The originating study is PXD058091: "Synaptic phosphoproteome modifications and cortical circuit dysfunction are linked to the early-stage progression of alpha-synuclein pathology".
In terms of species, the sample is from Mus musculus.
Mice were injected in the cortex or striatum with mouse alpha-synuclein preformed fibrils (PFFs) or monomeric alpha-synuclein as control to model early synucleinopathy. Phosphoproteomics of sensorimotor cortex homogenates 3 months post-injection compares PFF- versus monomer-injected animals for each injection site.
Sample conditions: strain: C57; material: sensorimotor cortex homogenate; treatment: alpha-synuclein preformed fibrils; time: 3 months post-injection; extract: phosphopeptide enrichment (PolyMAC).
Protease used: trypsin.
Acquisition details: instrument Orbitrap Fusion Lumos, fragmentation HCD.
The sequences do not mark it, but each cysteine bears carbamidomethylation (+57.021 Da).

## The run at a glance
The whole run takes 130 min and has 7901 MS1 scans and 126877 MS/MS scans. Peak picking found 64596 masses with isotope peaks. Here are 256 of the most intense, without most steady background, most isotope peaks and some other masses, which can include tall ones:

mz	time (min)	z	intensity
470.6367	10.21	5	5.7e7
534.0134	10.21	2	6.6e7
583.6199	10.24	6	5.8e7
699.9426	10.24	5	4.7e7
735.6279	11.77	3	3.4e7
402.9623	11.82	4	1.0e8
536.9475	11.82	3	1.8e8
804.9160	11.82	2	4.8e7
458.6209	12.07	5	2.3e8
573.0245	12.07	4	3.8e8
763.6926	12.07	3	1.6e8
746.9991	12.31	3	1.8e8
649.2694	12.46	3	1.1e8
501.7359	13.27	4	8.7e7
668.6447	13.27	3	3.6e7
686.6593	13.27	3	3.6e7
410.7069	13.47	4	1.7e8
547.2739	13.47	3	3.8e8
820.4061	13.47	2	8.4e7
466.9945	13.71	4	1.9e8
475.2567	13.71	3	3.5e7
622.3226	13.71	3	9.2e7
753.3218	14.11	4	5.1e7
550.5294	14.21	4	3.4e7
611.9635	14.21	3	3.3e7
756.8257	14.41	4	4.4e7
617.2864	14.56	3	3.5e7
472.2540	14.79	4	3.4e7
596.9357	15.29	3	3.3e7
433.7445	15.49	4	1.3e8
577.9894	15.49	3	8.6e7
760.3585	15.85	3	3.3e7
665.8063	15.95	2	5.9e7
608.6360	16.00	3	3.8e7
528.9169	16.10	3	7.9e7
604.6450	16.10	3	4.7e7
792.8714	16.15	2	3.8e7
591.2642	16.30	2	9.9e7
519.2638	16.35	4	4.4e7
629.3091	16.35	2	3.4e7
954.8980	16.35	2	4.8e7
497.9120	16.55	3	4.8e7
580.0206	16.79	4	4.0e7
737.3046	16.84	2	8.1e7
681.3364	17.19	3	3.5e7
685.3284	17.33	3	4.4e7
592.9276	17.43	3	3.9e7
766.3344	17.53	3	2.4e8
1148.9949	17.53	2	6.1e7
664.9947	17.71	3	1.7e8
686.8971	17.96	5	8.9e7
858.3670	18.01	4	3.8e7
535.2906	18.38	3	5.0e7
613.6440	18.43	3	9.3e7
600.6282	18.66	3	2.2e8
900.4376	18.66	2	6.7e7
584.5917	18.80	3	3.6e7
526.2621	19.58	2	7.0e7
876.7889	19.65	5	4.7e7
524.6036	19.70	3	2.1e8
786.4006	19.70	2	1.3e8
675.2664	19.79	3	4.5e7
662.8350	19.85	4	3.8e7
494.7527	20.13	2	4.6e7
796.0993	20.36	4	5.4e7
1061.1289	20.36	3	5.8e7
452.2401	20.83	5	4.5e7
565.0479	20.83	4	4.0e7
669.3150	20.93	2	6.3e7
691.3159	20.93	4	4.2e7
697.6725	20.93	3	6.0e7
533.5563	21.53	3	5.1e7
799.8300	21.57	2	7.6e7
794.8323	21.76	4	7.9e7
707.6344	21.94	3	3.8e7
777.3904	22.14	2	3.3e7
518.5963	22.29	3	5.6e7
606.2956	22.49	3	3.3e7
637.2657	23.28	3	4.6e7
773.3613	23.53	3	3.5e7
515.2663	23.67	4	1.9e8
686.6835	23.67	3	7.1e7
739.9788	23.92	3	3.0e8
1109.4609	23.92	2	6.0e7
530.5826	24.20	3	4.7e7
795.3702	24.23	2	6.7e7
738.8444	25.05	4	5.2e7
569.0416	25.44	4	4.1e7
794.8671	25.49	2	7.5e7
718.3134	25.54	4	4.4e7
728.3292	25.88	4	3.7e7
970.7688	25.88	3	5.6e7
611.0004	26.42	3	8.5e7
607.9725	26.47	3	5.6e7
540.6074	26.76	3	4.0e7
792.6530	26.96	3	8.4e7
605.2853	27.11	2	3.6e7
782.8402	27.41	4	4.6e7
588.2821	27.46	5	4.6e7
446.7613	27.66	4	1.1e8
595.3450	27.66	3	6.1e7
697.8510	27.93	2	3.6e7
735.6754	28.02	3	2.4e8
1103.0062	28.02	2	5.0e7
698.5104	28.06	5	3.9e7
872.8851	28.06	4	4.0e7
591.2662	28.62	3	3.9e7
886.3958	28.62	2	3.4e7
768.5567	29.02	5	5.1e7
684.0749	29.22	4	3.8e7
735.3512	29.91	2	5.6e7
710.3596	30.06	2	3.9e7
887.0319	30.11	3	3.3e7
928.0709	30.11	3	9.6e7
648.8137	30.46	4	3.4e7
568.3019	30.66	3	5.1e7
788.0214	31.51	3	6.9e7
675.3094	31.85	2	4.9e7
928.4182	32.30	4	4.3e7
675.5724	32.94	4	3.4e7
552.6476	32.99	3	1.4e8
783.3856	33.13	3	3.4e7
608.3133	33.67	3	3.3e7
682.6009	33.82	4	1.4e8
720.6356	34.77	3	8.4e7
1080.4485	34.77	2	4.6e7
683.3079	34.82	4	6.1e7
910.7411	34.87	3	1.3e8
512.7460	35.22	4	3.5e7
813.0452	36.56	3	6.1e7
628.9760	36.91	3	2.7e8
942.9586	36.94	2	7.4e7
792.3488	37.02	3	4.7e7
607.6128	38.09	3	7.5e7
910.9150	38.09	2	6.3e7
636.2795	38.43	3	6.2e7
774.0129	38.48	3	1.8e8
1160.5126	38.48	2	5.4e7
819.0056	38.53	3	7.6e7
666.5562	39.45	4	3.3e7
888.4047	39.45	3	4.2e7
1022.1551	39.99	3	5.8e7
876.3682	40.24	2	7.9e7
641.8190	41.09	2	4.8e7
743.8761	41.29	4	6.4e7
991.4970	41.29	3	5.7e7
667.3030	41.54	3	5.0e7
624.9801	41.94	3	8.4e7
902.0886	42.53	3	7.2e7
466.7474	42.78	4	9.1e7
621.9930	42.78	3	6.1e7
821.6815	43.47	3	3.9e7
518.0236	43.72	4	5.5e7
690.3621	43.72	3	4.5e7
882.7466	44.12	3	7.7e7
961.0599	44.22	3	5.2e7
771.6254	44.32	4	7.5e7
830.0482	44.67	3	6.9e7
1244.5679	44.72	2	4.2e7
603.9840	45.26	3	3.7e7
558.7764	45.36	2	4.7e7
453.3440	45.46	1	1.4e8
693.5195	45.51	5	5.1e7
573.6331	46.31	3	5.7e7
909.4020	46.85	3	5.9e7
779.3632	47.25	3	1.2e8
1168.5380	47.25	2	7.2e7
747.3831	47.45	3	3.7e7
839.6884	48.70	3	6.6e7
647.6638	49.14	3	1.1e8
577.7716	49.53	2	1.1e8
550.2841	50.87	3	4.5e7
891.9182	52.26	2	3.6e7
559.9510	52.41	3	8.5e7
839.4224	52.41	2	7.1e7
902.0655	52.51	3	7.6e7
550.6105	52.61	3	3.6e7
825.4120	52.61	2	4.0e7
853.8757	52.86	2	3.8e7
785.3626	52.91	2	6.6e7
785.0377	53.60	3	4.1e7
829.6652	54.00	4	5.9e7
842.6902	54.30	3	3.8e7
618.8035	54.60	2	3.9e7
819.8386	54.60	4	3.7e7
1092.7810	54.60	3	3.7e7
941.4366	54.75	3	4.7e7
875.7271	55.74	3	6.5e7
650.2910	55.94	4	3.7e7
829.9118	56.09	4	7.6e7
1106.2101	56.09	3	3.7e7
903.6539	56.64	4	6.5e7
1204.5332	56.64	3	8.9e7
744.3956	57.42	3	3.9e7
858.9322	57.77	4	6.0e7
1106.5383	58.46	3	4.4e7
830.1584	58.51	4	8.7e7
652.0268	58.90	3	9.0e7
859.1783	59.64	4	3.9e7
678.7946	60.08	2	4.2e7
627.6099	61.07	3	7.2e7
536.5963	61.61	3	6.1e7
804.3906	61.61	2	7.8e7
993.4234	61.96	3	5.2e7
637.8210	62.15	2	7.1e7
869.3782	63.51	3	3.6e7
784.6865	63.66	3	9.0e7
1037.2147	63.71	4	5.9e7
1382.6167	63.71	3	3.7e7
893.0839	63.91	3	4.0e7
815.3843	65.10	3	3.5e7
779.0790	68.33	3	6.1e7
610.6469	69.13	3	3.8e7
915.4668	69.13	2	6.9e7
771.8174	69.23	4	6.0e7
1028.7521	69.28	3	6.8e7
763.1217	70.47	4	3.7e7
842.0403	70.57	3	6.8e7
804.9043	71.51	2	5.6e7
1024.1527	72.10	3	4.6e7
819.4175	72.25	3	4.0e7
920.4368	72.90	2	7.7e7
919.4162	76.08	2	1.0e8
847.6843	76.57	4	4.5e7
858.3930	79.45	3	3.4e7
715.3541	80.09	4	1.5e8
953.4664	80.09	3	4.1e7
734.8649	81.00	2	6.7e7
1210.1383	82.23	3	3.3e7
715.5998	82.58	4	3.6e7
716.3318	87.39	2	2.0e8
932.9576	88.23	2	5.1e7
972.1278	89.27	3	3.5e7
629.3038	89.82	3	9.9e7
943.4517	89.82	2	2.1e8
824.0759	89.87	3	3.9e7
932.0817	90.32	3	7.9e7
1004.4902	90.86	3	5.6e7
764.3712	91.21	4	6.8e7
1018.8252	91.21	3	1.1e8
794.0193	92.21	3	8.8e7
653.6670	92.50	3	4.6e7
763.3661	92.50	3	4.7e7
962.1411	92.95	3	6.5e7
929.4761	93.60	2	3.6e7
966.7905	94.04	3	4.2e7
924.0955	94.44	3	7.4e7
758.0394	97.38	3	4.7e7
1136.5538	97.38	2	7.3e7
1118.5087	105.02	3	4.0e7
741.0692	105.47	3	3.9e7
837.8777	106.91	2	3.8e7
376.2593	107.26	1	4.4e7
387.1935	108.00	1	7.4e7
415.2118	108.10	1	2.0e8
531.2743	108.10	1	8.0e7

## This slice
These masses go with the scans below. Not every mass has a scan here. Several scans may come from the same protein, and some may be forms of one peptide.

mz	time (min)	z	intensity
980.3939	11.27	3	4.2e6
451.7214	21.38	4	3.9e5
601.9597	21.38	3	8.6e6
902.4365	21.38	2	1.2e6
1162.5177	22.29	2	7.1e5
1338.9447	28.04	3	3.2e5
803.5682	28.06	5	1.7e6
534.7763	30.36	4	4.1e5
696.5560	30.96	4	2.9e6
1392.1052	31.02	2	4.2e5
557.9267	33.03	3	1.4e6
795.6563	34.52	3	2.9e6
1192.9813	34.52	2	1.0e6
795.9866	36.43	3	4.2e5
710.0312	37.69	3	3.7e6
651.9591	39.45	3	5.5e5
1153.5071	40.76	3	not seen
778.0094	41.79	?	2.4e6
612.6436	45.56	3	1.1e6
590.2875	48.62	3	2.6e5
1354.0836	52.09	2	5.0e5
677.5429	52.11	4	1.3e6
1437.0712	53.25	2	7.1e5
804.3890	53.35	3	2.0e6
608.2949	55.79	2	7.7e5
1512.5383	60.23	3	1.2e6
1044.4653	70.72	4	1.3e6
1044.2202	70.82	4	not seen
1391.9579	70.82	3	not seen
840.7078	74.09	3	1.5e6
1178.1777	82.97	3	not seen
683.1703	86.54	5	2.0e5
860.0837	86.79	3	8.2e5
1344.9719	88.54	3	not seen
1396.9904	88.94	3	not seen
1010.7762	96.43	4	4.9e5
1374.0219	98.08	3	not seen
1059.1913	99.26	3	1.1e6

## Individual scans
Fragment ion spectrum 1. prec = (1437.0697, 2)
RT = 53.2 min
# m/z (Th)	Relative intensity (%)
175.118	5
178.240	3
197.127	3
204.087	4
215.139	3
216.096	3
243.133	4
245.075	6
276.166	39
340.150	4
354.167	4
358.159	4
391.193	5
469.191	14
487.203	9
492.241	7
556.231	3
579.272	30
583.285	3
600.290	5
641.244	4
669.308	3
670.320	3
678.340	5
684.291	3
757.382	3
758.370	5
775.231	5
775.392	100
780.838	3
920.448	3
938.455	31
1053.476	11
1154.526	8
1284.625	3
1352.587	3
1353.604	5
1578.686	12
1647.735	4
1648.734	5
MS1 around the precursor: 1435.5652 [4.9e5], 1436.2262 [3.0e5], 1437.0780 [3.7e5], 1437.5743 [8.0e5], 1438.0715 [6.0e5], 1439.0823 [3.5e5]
Interpreted peaks:
175.118 → y1
276.166 → y2
391.193 → y3
492.241 → y4
579.272 → y5
678.340 → y6
775.392 → y7
938.455 → y8
1053.476 → y9
1154.526 → y10
243.133 → b2
487.203 → b4
600.290 → b5
757.382 → y7-H2O
758.370 → y7-NH3
920.448 → y8-H2O
1352.587 → y12-H3PO4
1578.686 → y14-H3PO4
354.167 → b3-H2O
469.191 → b4-H2O
669.308 → b6-H2O
215.139 → a2
197.127 → int(PV)
216.096 → int(SQ)
245.075 → int(ED)
340.150 → int(IED-H2O)
358.159 → int(IED)
Top candidate: EIEDLSQSQS(+79.97)PES(+79.97)ETDYPVSTDTR, probability 0.55; alternatively EIEDLSQS(+79.97)QSPES(+79.97)ETDYPVSTDTR, probability 0.20; alternatively EIEDLS(+79.97)QSQSPES(+79.97)ETDYPVSTDTR, probability 0.15
Same sequence; the site is what is uncertain.
Source protein: Neurobeachin (Nbea, Q9EPN1)

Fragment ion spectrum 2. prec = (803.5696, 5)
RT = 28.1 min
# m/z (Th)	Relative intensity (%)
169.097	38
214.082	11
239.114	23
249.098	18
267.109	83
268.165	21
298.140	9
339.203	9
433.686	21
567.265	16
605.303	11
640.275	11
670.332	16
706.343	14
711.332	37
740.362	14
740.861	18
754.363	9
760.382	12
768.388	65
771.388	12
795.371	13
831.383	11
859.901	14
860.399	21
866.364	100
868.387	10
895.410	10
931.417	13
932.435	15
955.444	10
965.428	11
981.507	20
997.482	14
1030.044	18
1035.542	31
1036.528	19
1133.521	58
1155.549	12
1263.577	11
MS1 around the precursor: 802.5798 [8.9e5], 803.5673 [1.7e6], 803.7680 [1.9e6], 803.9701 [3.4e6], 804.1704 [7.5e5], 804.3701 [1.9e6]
Interpreted peaks:
640.275 → y6
866.364 → y8
433.686 → y8^2
965.428 → y9
1133.521 → y11
567.265 → y11^2
267.109 → b2
605.303 → b5
997.482 → b9
711.332 → b13^2
795.371 → b15^2
859.901 → b16^2
895.410 → b17^2
831.383 → b24^3
860.399 → b25^3
768.388 → y8-H3PO4
1035.542 → y11-H3PO4
249.098 → b2-H2O
771.388 → b7-H2O
239.114 → a2
169.097 → int(PA)
268.165 → int(PAV)
298.140 → int(AEP)
339.203 → int(PLQ)
Top candidate: HEPLQPSAHHSAEPAEAGKAETSESSGSAPAVPEASAS(+79.97)PK, probability 0.75; alternatively HEPLQPSAHHSAEPAEAGKAETSESSGSAPAVPEAS(+79.97)ASPK, probability 0.15
Same sequence; the site is what is uncertain.
Source protein: Methyl-CpG-binding protein 2 (Mecp2, Q9Z2D6)

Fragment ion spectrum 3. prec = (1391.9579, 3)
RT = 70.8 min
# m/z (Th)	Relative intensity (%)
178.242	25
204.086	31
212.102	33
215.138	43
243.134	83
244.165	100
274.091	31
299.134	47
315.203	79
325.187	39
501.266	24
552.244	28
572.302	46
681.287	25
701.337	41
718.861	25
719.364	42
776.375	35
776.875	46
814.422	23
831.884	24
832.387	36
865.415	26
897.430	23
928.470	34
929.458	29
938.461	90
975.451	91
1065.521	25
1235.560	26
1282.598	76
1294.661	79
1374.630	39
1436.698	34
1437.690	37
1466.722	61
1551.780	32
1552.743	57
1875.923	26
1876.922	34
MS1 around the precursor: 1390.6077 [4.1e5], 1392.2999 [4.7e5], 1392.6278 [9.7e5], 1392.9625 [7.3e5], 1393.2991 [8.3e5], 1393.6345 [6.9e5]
Interpreted peaks:
244.165 → y2
315.203 → y3
501.266 → y5
572.302 → y6
701.337 → y7
814.422 → y8
928.470 → y9
1065.521 → y10
1436.698 → y14
718.861 → y14^2
243.134 → b2
929.458 → y18-NH3^2
1282.598 → b12-H2O
215.138 → a2
299.134 → int(PNS)
325.187 → int(LPN)
719.364 → y14^2+i
1437.690 → y14+i
Top candidate: IELPNSTSTEVEMT(+79.97)PSSEASEPVQNGNLSHNIEAADAPK, probability 0.25; alternatively IELPNS(+79.97)TSTEVEMTPSSEASEPVQNGNLSHNIEAADAPK, probability 0.15; alternatively IELPNSTS(+79.97)TEVEMTPSSEASEPVQNGNLSHNIEAADAPK, probability 0.15; alternatively IELPNST(+79.97)STEVEMTPSSEASEPVQNGNLSHNIEAADAPK, probability 0.10
Same sequence; the site is what is uncertain.
Source protein: Sodium/potassium/calcium exchanger 2 (Slc24a2, Q8BUN9), if the peptide is right

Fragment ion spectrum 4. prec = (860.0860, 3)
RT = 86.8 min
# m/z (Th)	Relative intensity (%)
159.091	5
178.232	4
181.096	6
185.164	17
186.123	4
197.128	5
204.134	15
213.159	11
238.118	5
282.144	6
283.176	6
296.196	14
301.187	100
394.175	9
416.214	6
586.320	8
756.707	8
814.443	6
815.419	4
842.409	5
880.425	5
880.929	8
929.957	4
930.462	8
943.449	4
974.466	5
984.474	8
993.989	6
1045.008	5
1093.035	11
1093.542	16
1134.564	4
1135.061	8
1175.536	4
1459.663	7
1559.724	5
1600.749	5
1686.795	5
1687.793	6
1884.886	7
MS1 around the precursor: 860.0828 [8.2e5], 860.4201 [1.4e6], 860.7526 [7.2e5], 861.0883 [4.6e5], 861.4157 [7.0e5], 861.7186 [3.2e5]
Interpreted peaks:
204.134 → y2
301.187 → y3
416.214 → y4
586.320 → y6
974.466 → y9
880.425 → y16^2
929.957 → y17^2
993.989 → y18^2
1093.035 → y20^2
213.159 → b2
394.175 → b3
186.123 → y2-H2O
283.176 → y3-H2O
1134.564 → y21-H3PO4^2
296.196 → b3-H3PO4
185.164 → a2
159.091 → W immonium
880.929 → y16^2+i
930.462 → y17^2+i
1093.542 → y20^2+i
1135.061 → y21-H3PO4^2+i
Top candidate: VLT(+79.97)PTQVMNRPSSISWDGLDPGK, probability 0.90
Source protein: Phosphatidylethanolamine-binding protein 1 (Pebp1, P70296)

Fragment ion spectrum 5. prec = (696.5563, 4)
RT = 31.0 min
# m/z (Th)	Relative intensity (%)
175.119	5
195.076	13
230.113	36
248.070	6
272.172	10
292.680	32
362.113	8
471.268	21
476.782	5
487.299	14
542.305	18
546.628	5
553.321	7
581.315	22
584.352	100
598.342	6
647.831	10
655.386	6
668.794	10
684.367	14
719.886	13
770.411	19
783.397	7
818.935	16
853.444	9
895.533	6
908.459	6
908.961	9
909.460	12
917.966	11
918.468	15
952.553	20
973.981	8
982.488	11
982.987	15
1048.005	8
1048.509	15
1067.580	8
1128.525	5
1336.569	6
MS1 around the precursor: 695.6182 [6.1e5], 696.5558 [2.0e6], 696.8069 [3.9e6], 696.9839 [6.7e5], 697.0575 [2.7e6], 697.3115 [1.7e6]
Interpreted peaks:
175.119 → y1
272.172 → y2
487.299 → y4
584.352 → y5
292.680 → y5^2
895.533 → y8
952.553 → y9
476.782 → y9^2
1067.580 → y10
598.342 → y11^2
684.367 → y13^2
719.886 → y14^2
770.411 → y15^2
818.935 → y16^2
230.113 → b2
853.444 → y17-H3PO4^2
917.966 → y18-H3PO4^2
982.488 → y19-H3PO4^2
1048.005 → y20-H3PO4^2
248.070 → int(SC)
362.113 → int(NSC)
918.468 → y18-H3PO4^2+i
982.987 → y19-H3PO4^2+i
1048.509 → y20-H3PO4^2+i
Top candidate: TQNSCMEES(+79.97)PTAGDKDGPTLPSKPR, probability 0.99
Source protein: a variant or close relative of Sodium/potassium/calcium exchanger 2 (Slc24a2, Q8BUN9)

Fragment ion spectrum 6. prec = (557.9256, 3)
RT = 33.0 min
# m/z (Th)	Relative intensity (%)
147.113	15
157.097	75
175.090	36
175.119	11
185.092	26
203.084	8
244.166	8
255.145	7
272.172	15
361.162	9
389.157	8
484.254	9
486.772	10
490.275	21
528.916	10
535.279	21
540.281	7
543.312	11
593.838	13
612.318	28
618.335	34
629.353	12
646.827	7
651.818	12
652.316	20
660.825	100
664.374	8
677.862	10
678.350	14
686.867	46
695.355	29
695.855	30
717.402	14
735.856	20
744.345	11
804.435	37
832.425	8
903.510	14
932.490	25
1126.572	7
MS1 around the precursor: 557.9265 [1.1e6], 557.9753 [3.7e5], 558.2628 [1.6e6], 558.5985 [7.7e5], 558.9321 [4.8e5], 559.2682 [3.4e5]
Interpreted peaks:
175.119 → y1
272.172 → y2
490.275 → y4
618.335 → y5
717.402 → y6
804.435 → y7
932.490 → y8
535.279 → y9^2
1126.572 → y10
612.318 → y11^2
744.345 → y13^2
528.916 → y14^3
185.092 → b2
255.145 → y2-NH3
646.827 → y12-H3PO4^2
695.355 → y13-H3PO4^2
651.818 → b13-H3PO4^2
157.097 → a2
695.855 → y13-H3PO4^2+i
Top candidate: SPPS(+79.97)PGHQSVQAFPR, probability 0.99
Source protein: Serine/threonine-protein kinase LMTK1 (Aatk, Q80YE4)

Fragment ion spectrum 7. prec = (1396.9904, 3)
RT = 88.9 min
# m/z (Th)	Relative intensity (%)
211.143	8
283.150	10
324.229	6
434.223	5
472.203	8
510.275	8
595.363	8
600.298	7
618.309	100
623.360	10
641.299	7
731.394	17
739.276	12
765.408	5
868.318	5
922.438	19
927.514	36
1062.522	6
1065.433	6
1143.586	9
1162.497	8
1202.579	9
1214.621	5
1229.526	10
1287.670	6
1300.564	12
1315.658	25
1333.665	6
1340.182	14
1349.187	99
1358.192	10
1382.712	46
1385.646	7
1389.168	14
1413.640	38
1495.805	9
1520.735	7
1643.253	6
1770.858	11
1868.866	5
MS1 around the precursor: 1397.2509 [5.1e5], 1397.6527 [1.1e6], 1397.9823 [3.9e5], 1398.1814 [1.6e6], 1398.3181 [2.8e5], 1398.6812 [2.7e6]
Interpreted peaks:
1520.735 → y13
922.438 → y16^2
1643.253 → y29^2
510.275 → b5
623.360 → b6
595.363 → a6
Top candidate: APMPLLPSPPPPEPESSEDPIS(+79.97)PPEPQDLSSSICKEEK, probability 0.30; alternatively APMPLLPS(+79.97)PPPPEPESSEDPISPPEPQDLSSSICKEEK, probability 0.15; alternatively APMPLLPSPPPPEPESS(+79.97)EDPISPPEPQDLSSSICKEEK, probability 0.05; alternatively APMPLLPSPPPPEPES(+79.97)SEDPISPPEPQDLSSSICKEEK, probability 0.05
Same sequence; the site is what is uncertain.
Source protein: Methyl-CpG-binding protein 2 (Mecp2, Q9Z2D6), if the peptide is right

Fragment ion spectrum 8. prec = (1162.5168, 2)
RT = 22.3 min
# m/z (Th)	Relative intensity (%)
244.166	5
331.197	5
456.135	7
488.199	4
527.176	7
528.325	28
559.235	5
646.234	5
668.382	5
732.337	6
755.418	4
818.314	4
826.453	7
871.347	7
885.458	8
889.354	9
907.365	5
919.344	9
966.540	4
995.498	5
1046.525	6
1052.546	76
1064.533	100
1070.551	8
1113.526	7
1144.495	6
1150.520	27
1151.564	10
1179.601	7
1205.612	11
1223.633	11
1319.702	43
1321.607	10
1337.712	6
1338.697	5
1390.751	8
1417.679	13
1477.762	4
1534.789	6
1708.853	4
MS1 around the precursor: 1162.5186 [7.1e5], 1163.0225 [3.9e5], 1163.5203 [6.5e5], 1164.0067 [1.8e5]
Interpreted peaks:
528.325 → y4
1150.520 → y10
1417.679 → y13
907.365 → b10
668.382 → y6-H3PO4
755.418 → y7-H3PO4
826.453 → y8-H3PO4
1052.546 → y10-H3PO4
1319.702 → y13-H3PO4
1390.751 → y14-H3PO4
1477.762 → y15-H3PO4
1534.789 → y16-H3PO4
1708.853 → y18-H3PO4
818.314 → b9-H2O
889.354 → b10-H2O
1113.526 → precursor-H3PO4^2
Top candidate: AETSESSGSAPAVPEASAS(+79.97)PKQR, probability 0.85
Source protein: Methyl-CpG-binding protein 2 (Mecp2, Q9Z2D6)

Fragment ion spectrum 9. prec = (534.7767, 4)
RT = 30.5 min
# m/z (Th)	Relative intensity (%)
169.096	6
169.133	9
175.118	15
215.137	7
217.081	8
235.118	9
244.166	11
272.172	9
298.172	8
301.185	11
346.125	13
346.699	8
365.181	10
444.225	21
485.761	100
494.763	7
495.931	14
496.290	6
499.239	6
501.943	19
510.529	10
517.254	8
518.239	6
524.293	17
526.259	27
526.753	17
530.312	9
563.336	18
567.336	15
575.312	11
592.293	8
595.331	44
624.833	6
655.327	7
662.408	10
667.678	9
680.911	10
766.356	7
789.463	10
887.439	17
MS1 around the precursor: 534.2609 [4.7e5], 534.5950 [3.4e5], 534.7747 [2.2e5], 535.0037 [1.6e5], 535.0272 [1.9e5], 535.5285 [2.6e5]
Interpreted peaks:
301.185 → y3
887.439 → y8
444.225 → y8^2
524.293 → b5
595.331 → b6
298.172 → b6^2
346.699 → b7^2
789.463 → y8-H3PO4
567.336 → a6
346.125 → int(SEE)
655.327 → int(PVSEEL)
Top candidate: ARPAQAPVSEELPPS(+79.97)PKPGK, probability 0.90
Source protein: WASH complex subunit 2 (Washc2, Q6PGL7)

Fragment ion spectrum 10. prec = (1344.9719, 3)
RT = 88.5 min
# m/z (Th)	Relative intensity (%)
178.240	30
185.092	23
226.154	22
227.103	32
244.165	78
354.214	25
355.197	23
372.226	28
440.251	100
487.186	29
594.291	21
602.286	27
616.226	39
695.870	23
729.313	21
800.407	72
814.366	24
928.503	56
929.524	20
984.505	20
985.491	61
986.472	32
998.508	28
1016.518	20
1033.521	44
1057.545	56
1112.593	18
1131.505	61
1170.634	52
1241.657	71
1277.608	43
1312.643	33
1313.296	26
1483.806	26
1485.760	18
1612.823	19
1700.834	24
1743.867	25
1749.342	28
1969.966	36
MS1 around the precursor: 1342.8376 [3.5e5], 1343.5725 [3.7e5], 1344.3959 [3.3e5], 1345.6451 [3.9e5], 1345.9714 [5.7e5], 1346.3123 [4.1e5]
Interpreted peaks:
244.165 → y2
372.226 → y3
800.407 → y7
928.503 → y8
1057.545 → y9
1170.634 → y10
1241.657 → y11
1483.806 → y13
1612.823 → y14
1743.867 → y15
1969.966 → y17
985.491 → y17^2
1131.505 → b10
226.154 → y2-H2O
354.214 → y3-H2O
355.197 → y3-NH3
440.251 → b4-H3PO4
1033.521 → b10-H3PO4
695.870 → b13-H3PO4^2
185.092 → int(PS)
227.103 → int(PE)
487.186 → int(PEME)
616.226 → int(PEMEE)
729.313 → int(PEMEEL)
Top candidate: KLES(+79.97)PPPSTNPFLEDETTPEMEELALEKGELEQPK, probability 0.80; alternatively KLESPPPS(+79.97)TNPFLEDETTPEMEELALEKGELEQPK, probability 0.05
Same sequence; the site is what is uncertain.
Source protein: Vacuolar protein sorting-associated protein 53 homolog (Vps53, Q8CCB4)

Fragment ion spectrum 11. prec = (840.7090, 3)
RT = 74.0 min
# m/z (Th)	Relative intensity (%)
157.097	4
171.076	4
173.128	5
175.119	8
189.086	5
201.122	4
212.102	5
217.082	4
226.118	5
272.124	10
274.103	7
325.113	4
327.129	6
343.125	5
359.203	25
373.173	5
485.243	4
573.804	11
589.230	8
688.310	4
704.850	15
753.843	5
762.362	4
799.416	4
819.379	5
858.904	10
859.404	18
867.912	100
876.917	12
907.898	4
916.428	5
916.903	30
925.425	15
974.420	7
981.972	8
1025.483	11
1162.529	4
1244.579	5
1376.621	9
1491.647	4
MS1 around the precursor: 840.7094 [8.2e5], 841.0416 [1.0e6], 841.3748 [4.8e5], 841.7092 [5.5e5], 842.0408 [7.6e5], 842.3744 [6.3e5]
Interpreted peaks:
175.119 → y1
359.203 → y3
1244.579 → y11
753.843 → y13^2
916.903 → y16^2
974.420 → y17^2
157.097 → b2
272.124 → b3
373.173 → b4
688.310 → b7
485.243 → y5-H3PO4
799.416 → y8-H3PO4
573.804 → y11-H3PO4^2
704.850 → y13-H3PO4^2
762.362 → y14-H3PO4^2
819.379 → y15-H3PO4^2
867.912 → y16-H3PO4^2
907.898 → y16-H2O^2
925.425 → y17-H3PO4^2
981.972 → y18-H3PO4^2
1025.483 → y19-H3PO4^2
171.076 → int(TS-H2O)
173.128 → int(SL-CO)
189.086 → int(TS)
201.122 → int(SL)
212.102 → int(PN)
217.082 → int(DT)
274.103 → int(GDT)
327.129 → int(DPN)
Top candidate: VGDTSLDPNDFDFTVTGRGS(+79.97)PSR, probability 0.85; alternatively VGDTSLDPNDFDFTVT(+79.97)GRGSPSR, probability 0.05
Same sequence; the site is what is uncertain.
Source protein: Methyl-CpG-binding protein 2 (Mecp2, Q9Z2D6)

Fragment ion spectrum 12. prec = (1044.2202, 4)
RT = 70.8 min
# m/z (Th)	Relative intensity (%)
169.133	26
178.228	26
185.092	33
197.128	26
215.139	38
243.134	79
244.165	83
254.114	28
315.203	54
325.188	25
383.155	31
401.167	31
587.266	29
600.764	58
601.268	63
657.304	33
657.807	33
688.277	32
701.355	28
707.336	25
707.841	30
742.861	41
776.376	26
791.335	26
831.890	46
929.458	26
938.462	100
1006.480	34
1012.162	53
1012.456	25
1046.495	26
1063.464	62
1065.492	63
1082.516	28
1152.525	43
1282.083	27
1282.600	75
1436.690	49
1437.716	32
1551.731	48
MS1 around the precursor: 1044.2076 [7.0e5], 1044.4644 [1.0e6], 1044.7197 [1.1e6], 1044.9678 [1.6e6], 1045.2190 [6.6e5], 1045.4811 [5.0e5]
Interpreted peaks:
244.165 → y2
315.203 → y3
701.355 → y7
243.134 → b2
929.458 → y18-NH3^2
1282.600 → b12-H3PO4
215.139 → a2
325.188 → int(LPN)
401.167 → int(PSSE)
Top candidate: IELPNSTS(+79.97)TEVEMTPSSEASEPVQNGNLSHNIEAADAPK, probability 0.15; alternatively IELPNS(+79.97)TSTEVEMTPSSEASEPVQNGNLSHNIEAADAPK, probability 0.15; alternatively IELPNST(+79.97)STEVEMTPSSEASEPVQNGNLSHNIEAADAPK, probability 0.10; alternatively IELPNSTST(+79.97)EVEMTPSSEASEPVQNGNLSHNIEAADAPK, probability 0.10
Same sequence; the site is what is uncertain.
Source protein: Sodium/potassium/calcium exchanger 2 (Slc24a2, Q8BUN9), if the peptide is right

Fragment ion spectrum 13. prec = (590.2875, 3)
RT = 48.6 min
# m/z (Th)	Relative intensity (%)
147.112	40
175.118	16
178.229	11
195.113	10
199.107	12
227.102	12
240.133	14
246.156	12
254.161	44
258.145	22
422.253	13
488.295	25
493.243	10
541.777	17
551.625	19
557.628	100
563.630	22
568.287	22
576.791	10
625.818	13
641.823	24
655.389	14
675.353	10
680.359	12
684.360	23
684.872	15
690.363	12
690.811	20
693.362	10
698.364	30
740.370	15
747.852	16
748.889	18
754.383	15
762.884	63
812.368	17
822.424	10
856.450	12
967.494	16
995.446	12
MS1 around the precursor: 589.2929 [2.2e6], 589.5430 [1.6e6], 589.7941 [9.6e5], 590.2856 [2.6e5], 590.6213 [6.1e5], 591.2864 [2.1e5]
Interpreted peaks:
147.112 → y1
576.791 → y9^2
254.161 → b2
690.811 → b11^2
258.145 → y2-H2O
422.253 → b4-H3PO4
568.287 → b10-H3PO4^2
641.823 → b11-H3PO4^2
698.364 → b12-H3PO4^2
762.884 → b13-H3PO4^2
557.628 → precursor-H3PO4^3
Top candidate: RPS(+79.97)VPMAREEFLEK, probability 0.99
Source protein: Tubulin polyglutamylase complex subunit 1 (Tpgs1, Q99MS8)

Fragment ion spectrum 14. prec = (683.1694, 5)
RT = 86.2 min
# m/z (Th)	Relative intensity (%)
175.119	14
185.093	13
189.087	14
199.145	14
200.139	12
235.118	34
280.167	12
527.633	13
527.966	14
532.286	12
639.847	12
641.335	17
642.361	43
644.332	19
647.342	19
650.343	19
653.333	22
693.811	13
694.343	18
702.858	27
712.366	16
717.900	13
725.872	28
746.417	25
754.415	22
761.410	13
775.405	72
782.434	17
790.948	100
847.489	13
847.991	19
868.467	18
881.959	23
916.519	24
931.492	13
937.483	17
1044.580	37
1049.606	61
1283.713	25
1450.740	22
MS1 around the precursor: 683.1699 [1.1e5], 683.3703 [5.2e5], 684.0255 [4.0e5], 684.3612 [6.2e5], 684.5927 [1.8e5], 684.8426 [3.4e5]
Interpreted peaks:
1049.606 → y10
1283.713 → y12
642.361 → y12^2
790.948 → y15^2
527.633 → y15^3
847.489 → y16^2
1450.740 → y27^2
641.335 → b5
754.415 → b6
868.467 → b7
782.434 → y15-NH3^2
937.483 → b8-H3PO4
761.410 → b14-H3PO4^2
200.139 → a2
185.093 → int(PS)
189.087 → int(TS)
199.145 → int(VV)
235.118 → int(PH)
532.286 → int(PSIPH)
527.966 → y15^3+i
847.991 → y16^2+i
Top candidate: NIRQEINS(+79.97)PTSTVVVIPSIPHPSLNHGLLAK, probability 0.80; alternatively NIRQEINSPTS(+79.97)TVVVIPSIPHPSLNHGLLAK, probability 0.05
Same sequence; the site is what is uncertain.
Source protein: Neurobeachin (Nbea, Q9EPN1)

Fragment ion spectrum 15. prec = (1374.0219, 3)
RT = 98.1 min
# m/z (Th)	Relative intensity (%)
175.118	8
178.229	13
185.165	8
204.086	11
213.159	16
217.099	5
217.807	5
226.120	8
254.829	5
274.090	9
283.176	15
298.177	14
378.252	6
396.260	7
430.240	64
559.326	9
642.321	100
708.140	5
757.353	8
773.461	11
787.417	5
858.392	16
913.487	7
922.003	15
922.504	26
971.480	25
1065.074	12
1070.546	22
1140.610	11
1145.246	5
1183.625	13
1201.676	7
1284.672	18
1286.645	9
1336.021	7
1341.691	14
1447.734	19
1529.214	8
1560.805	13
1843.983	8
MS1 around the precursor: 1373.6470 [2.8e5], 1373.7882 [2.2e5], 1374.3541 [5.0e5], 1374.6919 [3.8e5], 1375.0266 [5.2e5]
Interpreted peaks:
175.118 → y1
430.240 → y4
642.321 → y6
757.353 → y7
858.392 → y8
971.480 → y9
1070.546 → y10
1183.625 → y11
1284.672 → y12
1447.734 → y13
1560.805 → y14
922.003 → y17^2
213.159 → b2
1140.610 → b10
913.487 → y17-NH3^2
185.165 → a2
283.176 → int(PGK)
396.260 → int(PGKL)
559.326 → int(PGKLY)
922.504 → y17^2+i
Top candidate: VLTPTQVMNRPSSIS(+79.97)WDGLDPGKLYTLVLTDPDAPSR, probability 0.25; alternatively VLTPTQVMNRPS(+79.97)SISWDGLDPGKLYTLVLTDPDAPSR, probability 0.25; alternatively VLTPTQVMNRPSS(+79.97)ISWDGLDPGKLYTLVLTDPDAPSR, probability 0.25; alternatively VLT(+79.97)PTQVMNRPSSISWDGLDPGKLYTLVLTDPDAPSR, probability 0.10
Same sequence; the site is what is uncertain.
Source protein: Phosphatidylethanolamine-binding protein 1 (Pebp1, P70296)

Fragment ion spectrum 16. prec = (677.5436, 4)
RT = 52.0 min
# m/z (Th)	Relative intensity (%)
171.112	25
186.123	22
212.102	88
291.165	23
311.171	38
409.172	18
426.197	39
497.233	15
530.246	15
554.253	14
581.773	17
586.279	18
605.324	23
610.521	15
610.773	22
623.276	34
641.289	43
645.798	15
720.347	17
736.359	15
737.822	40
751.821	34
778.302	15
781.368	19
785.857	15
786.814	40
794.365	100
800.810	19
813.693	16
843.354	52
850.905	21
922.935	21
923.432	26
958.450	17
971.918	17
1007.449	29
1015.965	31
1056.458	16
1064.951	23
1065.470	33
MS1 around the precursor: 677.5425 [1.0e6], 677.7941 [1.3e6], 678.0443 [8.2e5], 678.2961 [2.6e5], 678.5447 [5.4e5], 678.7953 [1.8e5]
Interpreted peaks:
291.165 → y3
605.324 → y6
720.347 → y7
171.112 → b2
186.123 → y2-H2O
645.798 → y12-H3PO4^2
786.814 → y14-H3PO4^2
843.354 → y15-H3PO4^2
971.918 → y18-H3PO4^2
1007.449 → y19-H3PO4^2
1064.951 → y20-H3PO4^2
794.365 → b9-NH3
311.171 → int(VPN)
426.197 → int(PNVD)
497.233 → int(PNVDA)
554.253 → int(PNVDAG)
Top candidate: AVPNVDAGSIIS(+79.97)DTERS(+79.97)DDGKESGK, probability 0.60; alternatively AVPNVDAGSIIS(+79.97)DT(+79.97)ERSDDGKESGK, probability 0.30
Same sequence; the site is what is uncertain.
Source protein: Neurobeachin (Nbea, Q9EPN1)

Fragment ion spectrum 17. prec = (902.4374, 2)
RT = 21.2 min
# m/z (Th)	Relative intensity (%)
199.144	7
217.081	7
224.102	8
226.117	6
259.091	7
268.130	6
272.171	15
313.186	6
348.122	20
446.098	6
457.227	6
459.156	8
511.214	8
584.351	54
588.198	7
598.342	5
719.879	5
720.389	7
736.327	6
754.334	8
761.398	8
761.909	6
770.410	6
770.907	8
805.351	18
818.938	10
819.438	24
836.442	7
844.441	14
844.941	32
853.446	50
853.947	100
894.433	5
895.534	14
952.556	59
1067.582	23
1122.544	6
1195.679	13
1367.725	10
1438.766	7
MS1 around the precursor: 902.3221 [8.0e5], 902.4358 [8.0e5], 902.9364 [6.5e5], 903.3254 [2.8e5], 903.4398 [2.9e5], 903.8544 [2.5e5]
Compared with scan 5, this peptide measures about 979.34 Da lighter. Recurring here: that scan's y5, y8, y9, y10, y11^2, y14^2, y15^2 and y16^2.
Interpreted peaks:
272.171 → y2
584.351 → y5
895.534 → y8
952.556 → y9
1067.582 → y10
1195.679 → y11
598.342 → y11^2
1367.725 → y13
1438.766 → y14
719.879 → y14^2
770.410 → y15^2
818.938 → y16^2
761.398 → y15-H2O^2
268.130 → b3-H3PO4
511.214 → b6-H3PO4
754.334 → b8-H3PO4
1122.544 → b12-H3PO4
853.446 → precursor-H3PO4^2
313.186 → int(PSK)
770.907 → y15^2+i
853.947 → precursor-H3PO4^2+i
Top candidate: S(+79.97)PTAGDKDGPTLPSKPR, probability 0.98
Source protein: Sodium/potassium/calcium exchanger 2 (Slc24a2, Q8BUN9)

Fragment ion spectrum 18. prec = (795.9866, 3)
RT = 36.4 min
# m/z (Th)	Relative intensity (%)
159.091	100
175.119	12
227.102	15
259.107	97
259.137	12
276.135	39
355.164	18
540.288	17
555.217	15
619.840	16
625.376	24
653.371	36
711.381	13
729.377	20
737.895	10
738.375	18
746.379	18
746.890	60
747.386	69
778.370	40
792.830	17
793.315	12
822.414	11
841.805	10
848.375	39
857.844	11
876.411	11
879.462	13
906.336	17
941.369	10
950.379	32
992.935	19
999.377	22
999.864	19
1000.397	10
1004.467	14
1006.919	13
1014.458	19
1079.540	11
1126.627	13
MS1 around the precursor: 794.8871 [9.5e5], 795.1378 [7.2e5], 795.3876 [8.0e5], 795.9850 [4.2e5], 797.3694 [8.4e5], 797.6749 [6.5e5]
Interpreted peaks:
276.135 → y2
841.805 → b14^2
906.336 → b15^2
999.377 → b17^2
1014.458 → b9-H3PO4
792.830 → b14-H3PO4^2
950.379 → b17-H3PO4^2
1006.919 → b18-H3PO4^2
159.091 → W immonium
Top candidate: SQHS(+79.97)N(+0.98)HRPSPDQDDEEGIWA, probability 0.45; alternatively SQ(+0.98)HS(+79.97)NHRPSPDQDDEEGIWA, probability 0.15
Source protein: ERC protein 2 (Erc2, Q6PH08), if the peptide is right

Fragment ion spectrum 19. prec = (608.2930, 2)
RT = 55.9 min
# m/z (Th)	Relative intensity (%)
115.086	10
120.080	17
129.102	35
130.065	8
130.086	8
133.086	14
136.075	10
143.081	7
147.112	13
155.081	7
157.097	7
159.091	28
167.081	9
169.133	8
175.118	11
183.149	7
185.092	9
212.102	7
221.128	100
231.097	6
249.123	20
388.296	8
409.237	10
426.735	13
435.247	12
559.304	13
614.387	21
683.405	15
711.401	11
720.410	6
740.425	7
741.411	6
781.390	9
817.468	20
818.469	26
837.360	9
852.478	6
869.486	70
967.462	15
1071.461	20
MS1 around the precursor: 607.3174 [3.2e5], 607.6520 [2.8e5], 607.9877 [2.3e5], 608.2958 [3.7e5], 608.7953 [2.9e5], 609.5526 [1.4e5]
Interpreted peaks:
147.112 → y1
388.296 → y3
614.387 → y5
781.390 → y6
967.462 → y7
249.123 → b2
129.102 → y1-H2O
130.086 → y1-NH3
683.405 → y6-H3PO4
869.486 → y7-H3PO4
435.247 → y7-H3PO4^2
221.128 → a2
559.304 → precursor-H3PO4^2
120.080 → F immonium
159.091 → W immonium
Top candidate: TFWS(+79.97)PELKK, probability 0.99
Source protein: ERC protein 2 (Erc2, Q6PH08) (or a close relative)

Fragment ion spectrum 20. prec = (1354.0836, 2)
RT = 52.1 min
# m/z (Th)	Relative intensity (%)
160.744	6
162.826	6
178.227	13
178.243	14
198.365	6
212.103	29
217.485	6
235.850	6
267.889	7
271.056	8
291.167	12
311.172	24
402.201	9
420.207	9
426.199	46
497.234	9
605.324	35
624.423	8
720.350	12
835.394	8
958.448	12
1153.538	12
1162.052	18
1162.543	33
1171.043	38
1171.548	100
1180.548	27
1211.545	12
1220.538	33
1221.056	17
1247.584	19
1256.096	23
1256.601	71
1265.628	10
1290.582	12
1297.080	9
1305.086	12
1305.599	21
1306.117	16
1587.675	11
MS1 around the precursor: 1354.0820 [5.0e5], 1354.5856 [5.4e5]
Interpreted peaks:
291.167 → y3
420.207 → y4
605.324 → y6
720.350 → y7
402.201 → y4-H2O
1290.582 → y12-H3PO4
1305.086 → precursor-H3PO4^2
1305.599 → precursor-H3PO4^2+i
Top candidate: AVPNVDAGSIIS(+79.97)DTERS(+79.97)DDGKESGK, probability 0.25; alternatively AVPNVDAGS(+79.97)IISDTERS(+79.97)DDGKESGK, probability 0.25; alternatively AVPNVDAGS(+79.97)IISDT(+79.97)ERSDDGKESGK, probability 0.15; alternatively AVPNVDAGSIIS(+79.97)DT(+79.97)ERSDDGKESGK, probability 0.15
Same sequence; the site is what is uncertain.
Source protein: Neurobeachin (Nbea, Q9EPN1), if the peptide is right

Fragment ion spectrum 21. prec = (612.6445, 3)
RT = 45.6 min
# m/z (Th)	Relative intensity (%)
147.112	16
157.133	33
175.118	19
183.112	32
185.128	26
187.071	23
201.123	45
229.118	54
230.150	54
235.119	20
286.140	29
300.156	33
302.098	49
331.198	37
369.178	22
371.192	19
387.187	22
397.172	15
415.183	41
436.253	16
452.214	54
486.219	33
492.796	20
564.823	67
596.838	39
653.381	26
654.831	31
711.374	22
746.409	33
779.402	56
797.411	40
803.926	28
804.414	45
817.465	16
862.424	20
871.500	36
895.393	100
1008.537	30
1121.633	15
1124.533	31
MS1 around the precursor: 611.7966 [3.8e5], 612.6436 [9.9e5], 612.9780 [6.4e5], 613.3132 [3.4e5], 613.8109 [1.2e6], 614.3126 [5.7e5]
Interpreted peaks:
147.112 → y1
331.198 → y3
895.393 → y8
1124.533 → y10
654.831 → y12^2
711.374 → y13^2
804.414 → y15^2
229.118 → b2
286.140 → b3
415.183 → b4
797.411 → y8-H3PO4
397.172 → b4-H2O
201.123 → a2
387.187 → a4
300.156 → int(GEL)
302.098 → int(DGE)
371.192 → int(GELA)
Top candidate: LDGELAITKPNVSS(+79.97)PSK, probability 0.70; alternatively LDGELAITKPNVS(+79.97)SPSK, probability 0.25
Same sequence; the site is what is uncertain.
Source protein: EH domain-binding protein 1 (Ehbp1, Q69ZW3)

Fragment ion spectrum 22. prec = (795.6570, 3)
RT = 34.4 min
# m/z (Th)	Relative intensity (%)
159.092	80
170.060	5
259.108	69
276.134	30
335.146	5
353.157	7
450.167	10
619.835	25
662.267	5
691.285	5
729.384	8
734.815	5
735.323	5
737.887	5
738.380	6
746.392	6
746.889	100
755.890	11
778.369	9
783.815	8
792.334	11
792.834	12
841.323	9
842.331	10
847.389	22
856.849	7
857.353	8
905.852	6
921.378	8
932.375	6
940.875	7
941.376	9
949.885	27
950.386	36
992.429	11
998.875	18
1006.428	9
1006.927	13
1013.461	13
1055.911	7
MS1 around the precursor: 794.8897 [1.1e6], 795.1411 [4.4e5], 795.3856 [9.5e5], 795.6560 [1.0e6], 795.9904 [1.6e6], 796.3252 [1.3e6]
Interpreted peaks:
276.134 → y2
353.157 → b3
691.285 → b6
847.389 → b7
662.267 → b11^2
783.815 → b13^2
841.323 → b14^2
905.852 → b15^2
998.875 → b17^2
335.146 → b3-H2O
1013.461 → b9-H3PO4
734.815 → b13-H3PO4^2
792.334 → b14-H3PO4^2
856.849 → b15-H3PO4^2
921.378 → b16-H3PO4^2
949.885 → b17-H3PO4^2
1006.428 → b18-H3PO4^2
159.092 → W immonium
735.323 → b13-H3PO4^2+i
792.834 → b14-H3PO4^2+i
857.353 → b15-H3PO4^2+i
950.386 → b17-H3PO4^2+i
1006.927 → b18-H3PO4^2+i
Top candidate: SQHSNHRPS(+79.97)PDQDDEEGIWA, probability 0.99
Source protein: ERC protein 2 (Erc2, Q6PH08)

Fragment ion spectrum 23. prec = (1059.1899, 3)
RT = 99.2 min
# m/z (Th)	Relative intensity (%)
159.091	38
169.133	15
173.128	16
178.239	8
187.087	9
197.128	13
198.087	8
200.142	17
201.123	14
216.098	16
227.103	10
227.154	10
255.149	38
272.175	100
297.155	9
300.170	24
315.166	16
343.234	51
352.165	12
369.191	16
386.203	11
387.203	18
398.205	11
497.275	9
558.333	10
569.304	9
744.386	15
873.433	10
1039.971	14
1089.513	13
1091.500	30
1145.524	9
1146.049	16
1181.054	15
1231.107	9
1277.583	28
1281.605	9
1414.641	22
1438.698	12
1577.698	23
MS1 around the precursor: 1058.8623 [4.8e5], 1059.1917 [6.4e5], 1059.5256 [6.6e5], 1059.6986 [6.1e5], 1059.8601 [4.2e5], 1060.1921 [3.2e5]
Interpreted peaks:
343.234 → y3
558.333 → y5
744.386 → y7
873.433 → y8
1091.500 → y10
1277.583 → y11
1414.641 → y12
1577.698 → y13
1039.971 → y18^2
1089.513 → y19^2
1146.049 → y20^2
1231.107 → y22^2
1281.605 → y23^2
1438.698 → y26^2
300.170 → b2
387.203 → b3
369.191 → b3-H2O
272.175 → a2
169.133 → int(PV-CO)
173.128 → int(IS-CO)
197.128 → int(PV)
198.087 → int(NT-H2O)
201.123 → int(IS)
216.098 → int(NT)
297.155 → int(SLN-H2O)
315.166 → int(SLN)
386.203 → int(NTVA)
159.091 → W immonium
Top candidate: WISLNTVALVTDN(+0.98)AVYHWSMEGESQPVK, probability 0.85
Source protein: Clathrin heavy chain 1 (Cltc, Q68FD5)

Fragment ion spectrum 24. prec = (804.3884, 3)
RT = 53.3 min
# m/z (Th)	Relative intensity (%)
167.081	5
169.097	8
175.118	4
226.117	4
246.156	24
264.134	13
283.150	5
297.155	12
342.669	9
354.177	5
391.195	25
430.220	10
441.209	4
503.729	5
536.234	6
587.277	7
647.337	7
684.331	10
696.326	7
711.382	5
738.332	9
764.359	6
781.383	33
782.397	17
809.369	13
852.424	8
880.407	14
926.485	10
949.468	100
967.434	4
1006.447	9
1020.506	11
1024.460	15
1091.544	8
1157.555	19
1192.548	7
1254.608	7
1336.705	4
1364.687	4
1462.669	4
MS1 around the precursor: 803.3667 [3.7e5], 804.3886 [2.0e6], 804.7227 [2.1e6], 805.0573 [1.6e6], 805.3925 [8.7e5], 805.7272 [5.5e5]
Interpreted peaks:
175.118 → y1
246.156 → y2
587.277 → y5
684.331 → y6
342.669 → y6^2
781.383 → y7
391.195 → y7^2
852.424 → y8
949.468 → y9
1020.506 → y10
1091.544 → y11
738.332 → b6
809.369 → b7
880.407 → b8
967.434 → b9
1024.460 → b10
1192.548 → b12
696.326 → b14^2
1462.669 → b15
764.359 → y7-NH3
283.150 → b3-H3PO4
430.220 → b4-H3PO4
926.485 → b10-H3PO4
1006.447 → b10-H2O
503.729 → b10-H2O^2
647.337 → b14-H3PO4^2
169.097 → int(PA)
226.117 → int(GPA)
297.155 → int(PAQ)
354.177 → int(GPAQ)
536.234 → int(PPPED)
Top candidate: RGS(+79.97)FPLAASGPAQAAPAPPPEDAR, probability 0.99
Source protein: Polyisoprenoid diphosphate/phosphate phosphohydrolase PLPP6 (Plpp6, Q9D4F2)

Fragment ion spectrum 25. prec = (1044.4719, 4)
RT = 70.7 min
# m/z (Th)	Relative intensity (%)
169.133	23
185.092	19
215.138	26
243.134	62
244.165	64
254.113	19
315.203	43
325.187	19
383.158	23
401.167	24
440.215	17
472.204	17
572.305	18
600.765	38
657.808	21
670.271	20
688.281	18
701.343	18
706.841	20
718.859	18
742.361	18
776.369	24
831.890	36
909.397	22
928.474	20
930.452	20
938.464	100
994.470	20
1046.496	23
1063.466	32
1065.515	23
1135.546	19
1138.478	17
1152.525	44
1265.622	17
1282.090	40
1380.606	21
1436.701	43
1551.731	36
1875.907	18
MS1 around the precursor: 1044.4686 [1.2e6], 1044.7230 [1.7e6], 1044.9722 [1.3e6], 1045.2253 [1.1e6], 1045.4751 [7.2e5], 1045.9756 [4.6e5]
Interpreted peaks:
244.165 → y2
315.203 → y3
572.305 → y6
701.343 → y7
928.474 → y9
1065.515 → y10
1436.701 → y14
718.859 → y14^2
1551.731 → y15
776.369 → y15^2
1875.907 → y18
938.464 → y18^2
1046.496 → y20^2
1282.090 → y25^2
243.134 → b2
1380.606 → b12
1135.546 → y11-NH3
831.890 → y16-NH3^2
994.470 → y19-NH3^2
215.138 → a2
185.092 → int(PS)
325.187 → int(LPN)
401.167 → int(PSSE)
440.215 → int(PVQN(+0.98))
472.204 → int(PSSEA)
Top candidate: IELPNST(+79.97)STEVEMTPSSEASEPVQN(+0.98)GNLSHNIEAADAPK, probability 0.90
Source protein: Sodium/potassium/calcium exchanger 2 (Slc24a2, Q8BUN9)

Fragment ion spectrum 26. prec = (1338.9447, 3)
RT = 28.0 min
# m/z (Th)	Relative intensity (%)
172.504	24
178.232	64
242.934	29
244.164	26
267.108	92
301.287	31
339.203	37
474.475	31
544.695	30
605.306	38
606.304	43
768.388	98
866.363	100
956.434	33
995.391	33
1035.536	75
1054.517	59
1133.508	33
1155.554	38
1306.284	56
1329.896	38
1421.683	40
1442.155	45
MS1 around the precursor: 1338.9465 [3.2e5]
Interpreted peaks:
244.164 → y2
866.363 → y8
1133.508 → y11
267.108 → b2
605.306 → b5
1421.683 → b13
768.388 → y8-H3PO4
1035.536 → y11-H3PO4
339.203 → int(PLQ)
606.304 → b5+i
Top candidate: HEPLQPSAHHSAEPAEAGKAETSESSGSAPAVPEASAS(+79.97)PK isolated at M+1, probability 0.45; alternatively HEPLQPSAHHSAEPAEAGKAETSESSGSAPAVPEAS(+79.97)ASPK isolated at M+1, probability 0.15
Same sequence; the site is what is uncertain.
Source protein: Methyl-CpG-binding protein 2 (Mecp2, Q9Z2D6), if the peptide is right

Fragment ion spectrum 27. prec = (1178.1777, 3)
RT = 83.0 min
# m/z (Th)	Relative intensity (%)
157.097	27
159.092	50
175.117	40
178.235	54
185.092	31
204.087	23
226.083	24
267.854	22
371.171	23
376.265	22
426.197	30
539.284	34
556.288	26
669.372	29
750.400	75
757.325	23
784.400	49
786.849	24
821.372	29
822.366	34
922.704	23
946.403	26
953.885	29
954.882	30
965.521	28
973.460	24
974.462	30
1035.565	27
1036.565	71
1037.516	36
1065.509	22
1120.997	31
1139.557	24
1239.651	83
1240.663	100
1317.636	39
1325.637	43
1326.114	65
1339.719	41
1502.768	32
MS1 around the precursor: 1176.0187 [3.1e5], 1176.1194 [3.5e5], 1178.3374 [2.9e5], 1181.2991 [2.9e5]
Interpreted peaks: -
Top candidate: unidentified

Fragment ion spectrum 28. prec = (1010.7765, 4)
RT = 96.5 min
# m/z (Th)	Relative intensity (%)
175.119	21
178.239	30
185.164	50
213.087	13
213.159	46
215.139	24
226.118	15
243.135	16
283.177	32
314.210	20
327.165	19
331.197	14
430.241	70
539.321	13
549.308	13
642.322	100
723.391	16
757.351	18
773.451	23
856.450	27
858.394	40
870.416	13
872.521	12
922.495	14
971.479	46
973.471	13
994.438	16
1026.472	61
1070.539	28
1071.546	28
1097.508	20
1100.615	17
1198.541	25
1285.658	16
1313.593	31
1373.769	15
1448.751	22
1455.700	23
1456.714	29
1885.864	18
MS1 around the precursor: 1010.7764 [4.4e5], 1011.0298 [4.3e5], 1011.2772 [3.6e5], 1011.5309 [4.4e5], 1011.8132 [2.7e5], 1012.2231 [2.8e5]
Interpreted peaks:
175.119 → y1
430.241 → y4
642.322 → y6
757.351 → y7
858.394 → y8
971.479 → y9
1070.539 → y10
213.159 → b2
314.210 → b3
185.164 → a2
213.087 → int(DP)
215.139 → int(LT)
283.177 → int(PGK)
327.165 → int(PTQ)
1071.546 → y10+i
Top candidate: VLTPTQVMNRPSSISWDGLDPGKLYTLVLTDPDAPSR, probability 0.90
Source protein: Phosphatidylethanolamine-binding protein 1 (Pebp1, P70296)

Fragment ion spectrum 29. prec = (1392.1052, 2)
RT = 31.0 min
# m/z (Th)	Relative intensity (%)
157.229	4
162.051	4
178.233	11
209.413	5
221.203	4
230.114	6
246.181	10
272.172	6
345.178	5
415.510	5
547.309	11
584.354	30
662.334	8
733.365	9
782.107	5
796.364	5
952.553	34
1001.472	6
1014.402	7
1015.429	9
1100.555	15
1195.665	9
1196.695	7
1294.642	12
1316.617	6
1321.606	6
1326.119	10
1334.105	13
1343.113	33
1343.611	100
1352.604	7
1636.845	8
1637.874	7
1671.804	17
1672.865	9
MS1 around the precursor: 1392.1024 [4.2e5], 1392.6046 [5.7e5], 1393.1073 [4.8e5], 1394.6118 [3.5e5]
Same neutral mass as scan 5, in a different charge state and at about the same time. Recurring here: scan 5's b2, y2, y5 and y9.
Interpreted peaks:
272.172 → y2
584.354 → y5
952.553 → y9
1195.665 → y11
1636.845 → y16
230.114 → b2
1343.113 → precursor-H3PO4^2
1343.611 → precursor-H3PO4^2+i
Top candidate: TQNSCMEES(+79.97)PTAGDKDGPTLPSKPR, probability 0.55; alternatively TQNS(+79.97)CMEESPTAGDKDGPTLPSKPR, probability 0.25
Same sequence; the site is what is uncertain.
Source protein: a variant or close relative of Sodium/potassium/calcium exchanger 2 (Slc24a2, Q8BUN9), if the peptide is right

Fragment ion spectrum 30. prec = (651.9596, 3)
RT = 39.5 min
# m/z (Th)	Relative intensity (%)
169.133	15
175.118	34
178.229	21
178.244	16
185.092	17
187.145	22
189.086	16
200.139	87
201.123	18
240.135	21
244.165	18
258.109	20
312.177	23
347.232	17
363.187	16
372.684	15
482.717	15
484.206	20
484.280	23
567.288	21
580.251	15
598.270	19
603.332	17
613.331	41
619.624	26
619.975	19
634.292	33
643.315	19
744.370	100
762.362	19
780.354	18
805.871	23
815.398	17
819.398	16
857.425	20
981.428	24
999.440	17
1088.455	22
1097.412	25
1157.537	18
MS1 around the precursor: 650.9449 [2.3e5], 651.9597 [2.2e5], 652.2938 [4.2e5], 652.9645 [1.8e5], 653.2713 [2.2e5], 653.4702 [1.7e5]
Interpreted peaks:
347.232 → y3
484.280 → y4
613.331 → y5
744.370 → y6
372.684 → y6^2
1097.412 → b9
999.440 → b9-H3PO4
200.139 → a2
Top candidate: NLKESS(+79.97)DENLMEHSLK, probability 0.45; alternatively NLKES(+79.97)SDENLMEHSLK, probability 0.45
Same sequence; the site is what is uncertain.
Source protein: Bone morphogenetic protein receptor type-2 (Bmpr2, O35607)

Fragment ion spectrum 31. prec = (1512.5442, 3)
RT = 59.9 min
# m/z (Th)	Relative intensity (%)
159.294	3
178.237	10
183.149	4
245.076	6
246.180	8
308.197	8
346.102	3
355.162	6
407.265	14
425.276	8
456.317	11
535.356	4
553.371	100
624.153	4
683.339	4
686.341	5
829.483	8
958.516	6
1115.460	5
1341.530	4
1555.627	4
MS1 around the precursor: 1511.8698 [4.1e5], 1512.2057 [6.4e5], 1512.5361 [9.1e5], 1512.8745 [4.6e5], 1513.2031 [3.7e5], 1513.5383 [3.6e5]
Interpreted peaks: -
Top candidate: none found

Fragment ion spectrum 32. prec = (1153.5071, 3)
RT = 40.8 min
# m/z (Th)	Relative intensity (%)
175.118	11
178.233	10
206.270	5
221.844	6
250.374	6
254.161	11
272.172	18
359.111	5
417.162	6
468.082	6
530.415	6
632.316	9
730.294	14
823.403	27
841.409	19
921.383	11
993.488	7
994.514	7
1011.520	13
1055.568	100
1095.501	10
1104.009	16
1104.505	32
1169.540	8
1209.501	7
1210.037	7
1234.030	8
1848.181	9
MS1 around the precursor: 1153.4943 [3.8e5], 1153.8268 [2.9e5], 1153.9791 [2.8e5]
Interpreted peaks: -
Top candidate: unidentified

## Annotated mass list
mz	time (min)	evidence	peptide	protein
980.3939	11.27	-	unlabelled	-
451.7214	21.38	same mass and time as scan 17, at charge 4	S(+79.97)PTAGDKDGPTLPSKPR	Slc24a2
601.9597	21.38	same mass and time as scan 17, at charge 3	S(+79.97)PTAGDKDGPTLPSKPR	Slc24a2
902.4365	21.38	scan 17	S(+79.97)PTAGDKDGPTLPSKPR	Slc24a2
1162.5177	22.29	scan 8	AETSESSGSAPAVPEASAS(+79.97)PKQR	Mecp2
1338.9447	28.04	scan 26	HEPLQPSAHHSAEPAEAGKAETSESSGSAPAVPEASAS(+79.97)PK isolated at M+1 (only a guess)	Mecp2, if the peptide is right
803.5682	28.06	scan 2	HEPLQPSAHHSAEPAEAGKAETSESSGSAPAVPEASAS(+79.97)PK (site uncertain)	Mecp2
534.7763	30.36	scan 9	ARPAQAPVSEELPPS(+79.97)PKPGK	Washc2
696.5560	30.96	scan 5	TQNSCMEES(+79.97)PTAGDKDGPTLPSKPR	a variant or close relative of Slc24a2
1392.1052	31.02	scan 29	TQNSCMEES(+79.97)PTAGDKDGPTLPSKPR (uncertain)	a variant or close relative of Slc24a2, if the peptide is right
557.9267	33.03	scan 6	SPPS(+79.97)PGHQSVQAFPR	Aatk
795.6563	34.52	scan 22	SQHSNHRPS(+79.97)PDQDDEEGIWA	Erc2
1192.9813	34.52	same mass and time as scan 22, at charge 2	SQHSNHRPS(+79.97)PDQDDEEGIWA	Erc2
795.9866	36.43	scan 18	SQHS(+79.97)N(+0.98)HRPSPDQDDEEGIWA (only a guess)	Erc2, if the peptide is right
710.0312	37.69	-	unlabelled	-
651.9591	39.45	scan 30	NLKESS(+79.97)DENLMEHSLK (site uncertain)	Bmpr2
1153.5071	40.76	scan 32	unlabelled	-
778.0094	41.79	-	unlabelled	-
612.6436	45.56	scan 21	LDGELAITKPNVSS(+79.97)PSK (site uncertain)	Ehbp1
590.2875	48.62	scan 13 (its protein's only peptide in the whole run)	RPS(+79.97)VPMAREEFLEK	Tpgs1 (rests on one peptide)
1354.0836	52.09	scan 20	AVPNVDAGSIIS(+79.97)DTERS(+79.97)DDGKESGK (only a guess)	Nbea, if the peptide is right
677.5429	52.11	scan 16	AVPNVDAGSIIS(+79.97)DTERS(+79.97)DDGKESGK (site uncertain)	Nbea
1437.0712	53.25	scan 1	EIEDLSQSQS(+79.97)PES(+79.97)ETDYPVSTDTR (site uncertain)	Nbea
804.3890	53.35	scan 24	RGS(+79.97)FPLAASGPAQAAPAPPPEDAR	Plpp6
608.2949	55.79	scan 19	TFWS(+79.97)PELKK	Erc2 (or a close relative)
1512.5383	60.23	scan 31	unlabelled	-
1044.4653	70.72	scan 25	IELPNST(+79.97)STEVEMTPSSEASEPVQN(+0.98)GNLSHNIEAADAPK	Slc24a2
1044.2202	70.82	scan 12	IELPNSTS(+79.97)TEVEMTPSSEASEPVQNGNLSHNIEAADAPK (only a guess)	Slc24a2, if the peptide is right
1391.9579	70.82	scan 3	IELPNSTSTEVEMT(+79.97)PSSEASEPVQNGNLSHNIEAADAPK (only a guess)	Slc24a2, if the peptide is right
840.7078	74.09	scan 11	VGDTSLDPNDFDFTVTGRGS(+79.97)PSR (site uncertain)	Mecp2
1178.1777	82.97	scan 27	unlabelled	-
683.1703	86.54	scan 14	NIRQEINS(+79.97)PTSTVVVIPSIPHPSLNHGLLAK (site uncertain)	Nbea
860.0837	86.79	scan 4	VLT(+79.97)PTQVMNRPSSISWDGLDPGK	Pebp1
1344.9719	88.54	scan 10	KLES(+79.97)PPPSTNPFLEDETTPEMEELALEKGELEQPK (site uncertain)	Vps53
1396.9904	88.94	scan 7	APMPLLPSPPPPEPESSEDPIS(+79.97)PPEPQDLSSSICKEEK (only a guess)	Mecp2, if the peptide is right
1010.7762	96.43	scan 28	VLTPTQVMNRPSSISWDGLDPGKLYTLVLTDPDAPSR	Pebp1
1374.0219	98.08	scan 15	VLTPTQVMNRPSSIS(+79.97)WDGLDPGKLYTLVLTDPDAPSR (site uncertain)	Pebp1
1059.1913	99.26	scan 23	WISLNTVALVTDN(+0.98)AVYHWSMEGESQPVK	Cltc

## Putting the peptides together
- Scans 1, 14 and 16: 3 peptides of Neurobeachin (Nbea, Q9EPN1). These scans cover residues 992-1015, 1241-1265 and 1589-1619 of its 2936 residues. Scan 20 may belong here too.
- Scans 2, 8 and 11: 3 peptides of Methyl-CpG-binding protein 2 (Mecp2, Q9Z2D6). These scans cover residues 43-84 and 145-167 of its 484 residues. Scans 7 and 26 may belong here too.
- Scans 4, 15 and 28: 2 peptides of Phosphatidylethanolamine-binding protein 1 (Pebp1, P70296). These scans cover residues 40-76 of its 187 residues.
- Scans 5, 17 and 25: 3 peptides of Sodium/potassium/calcium exchanger 2 (Slc24a2, Q8BUN9) or of its close relatives. Scans 3, 12 and 29 may belong here too.
- Scans 19 and 22: 2 peptides of ERC protein 2 (Erc2, Q6PH08). These scans cover residues 184-192 and 938-957 of its 957 residues. 1 of the peptides could also come from a close relative. Scan 18 may belong here too.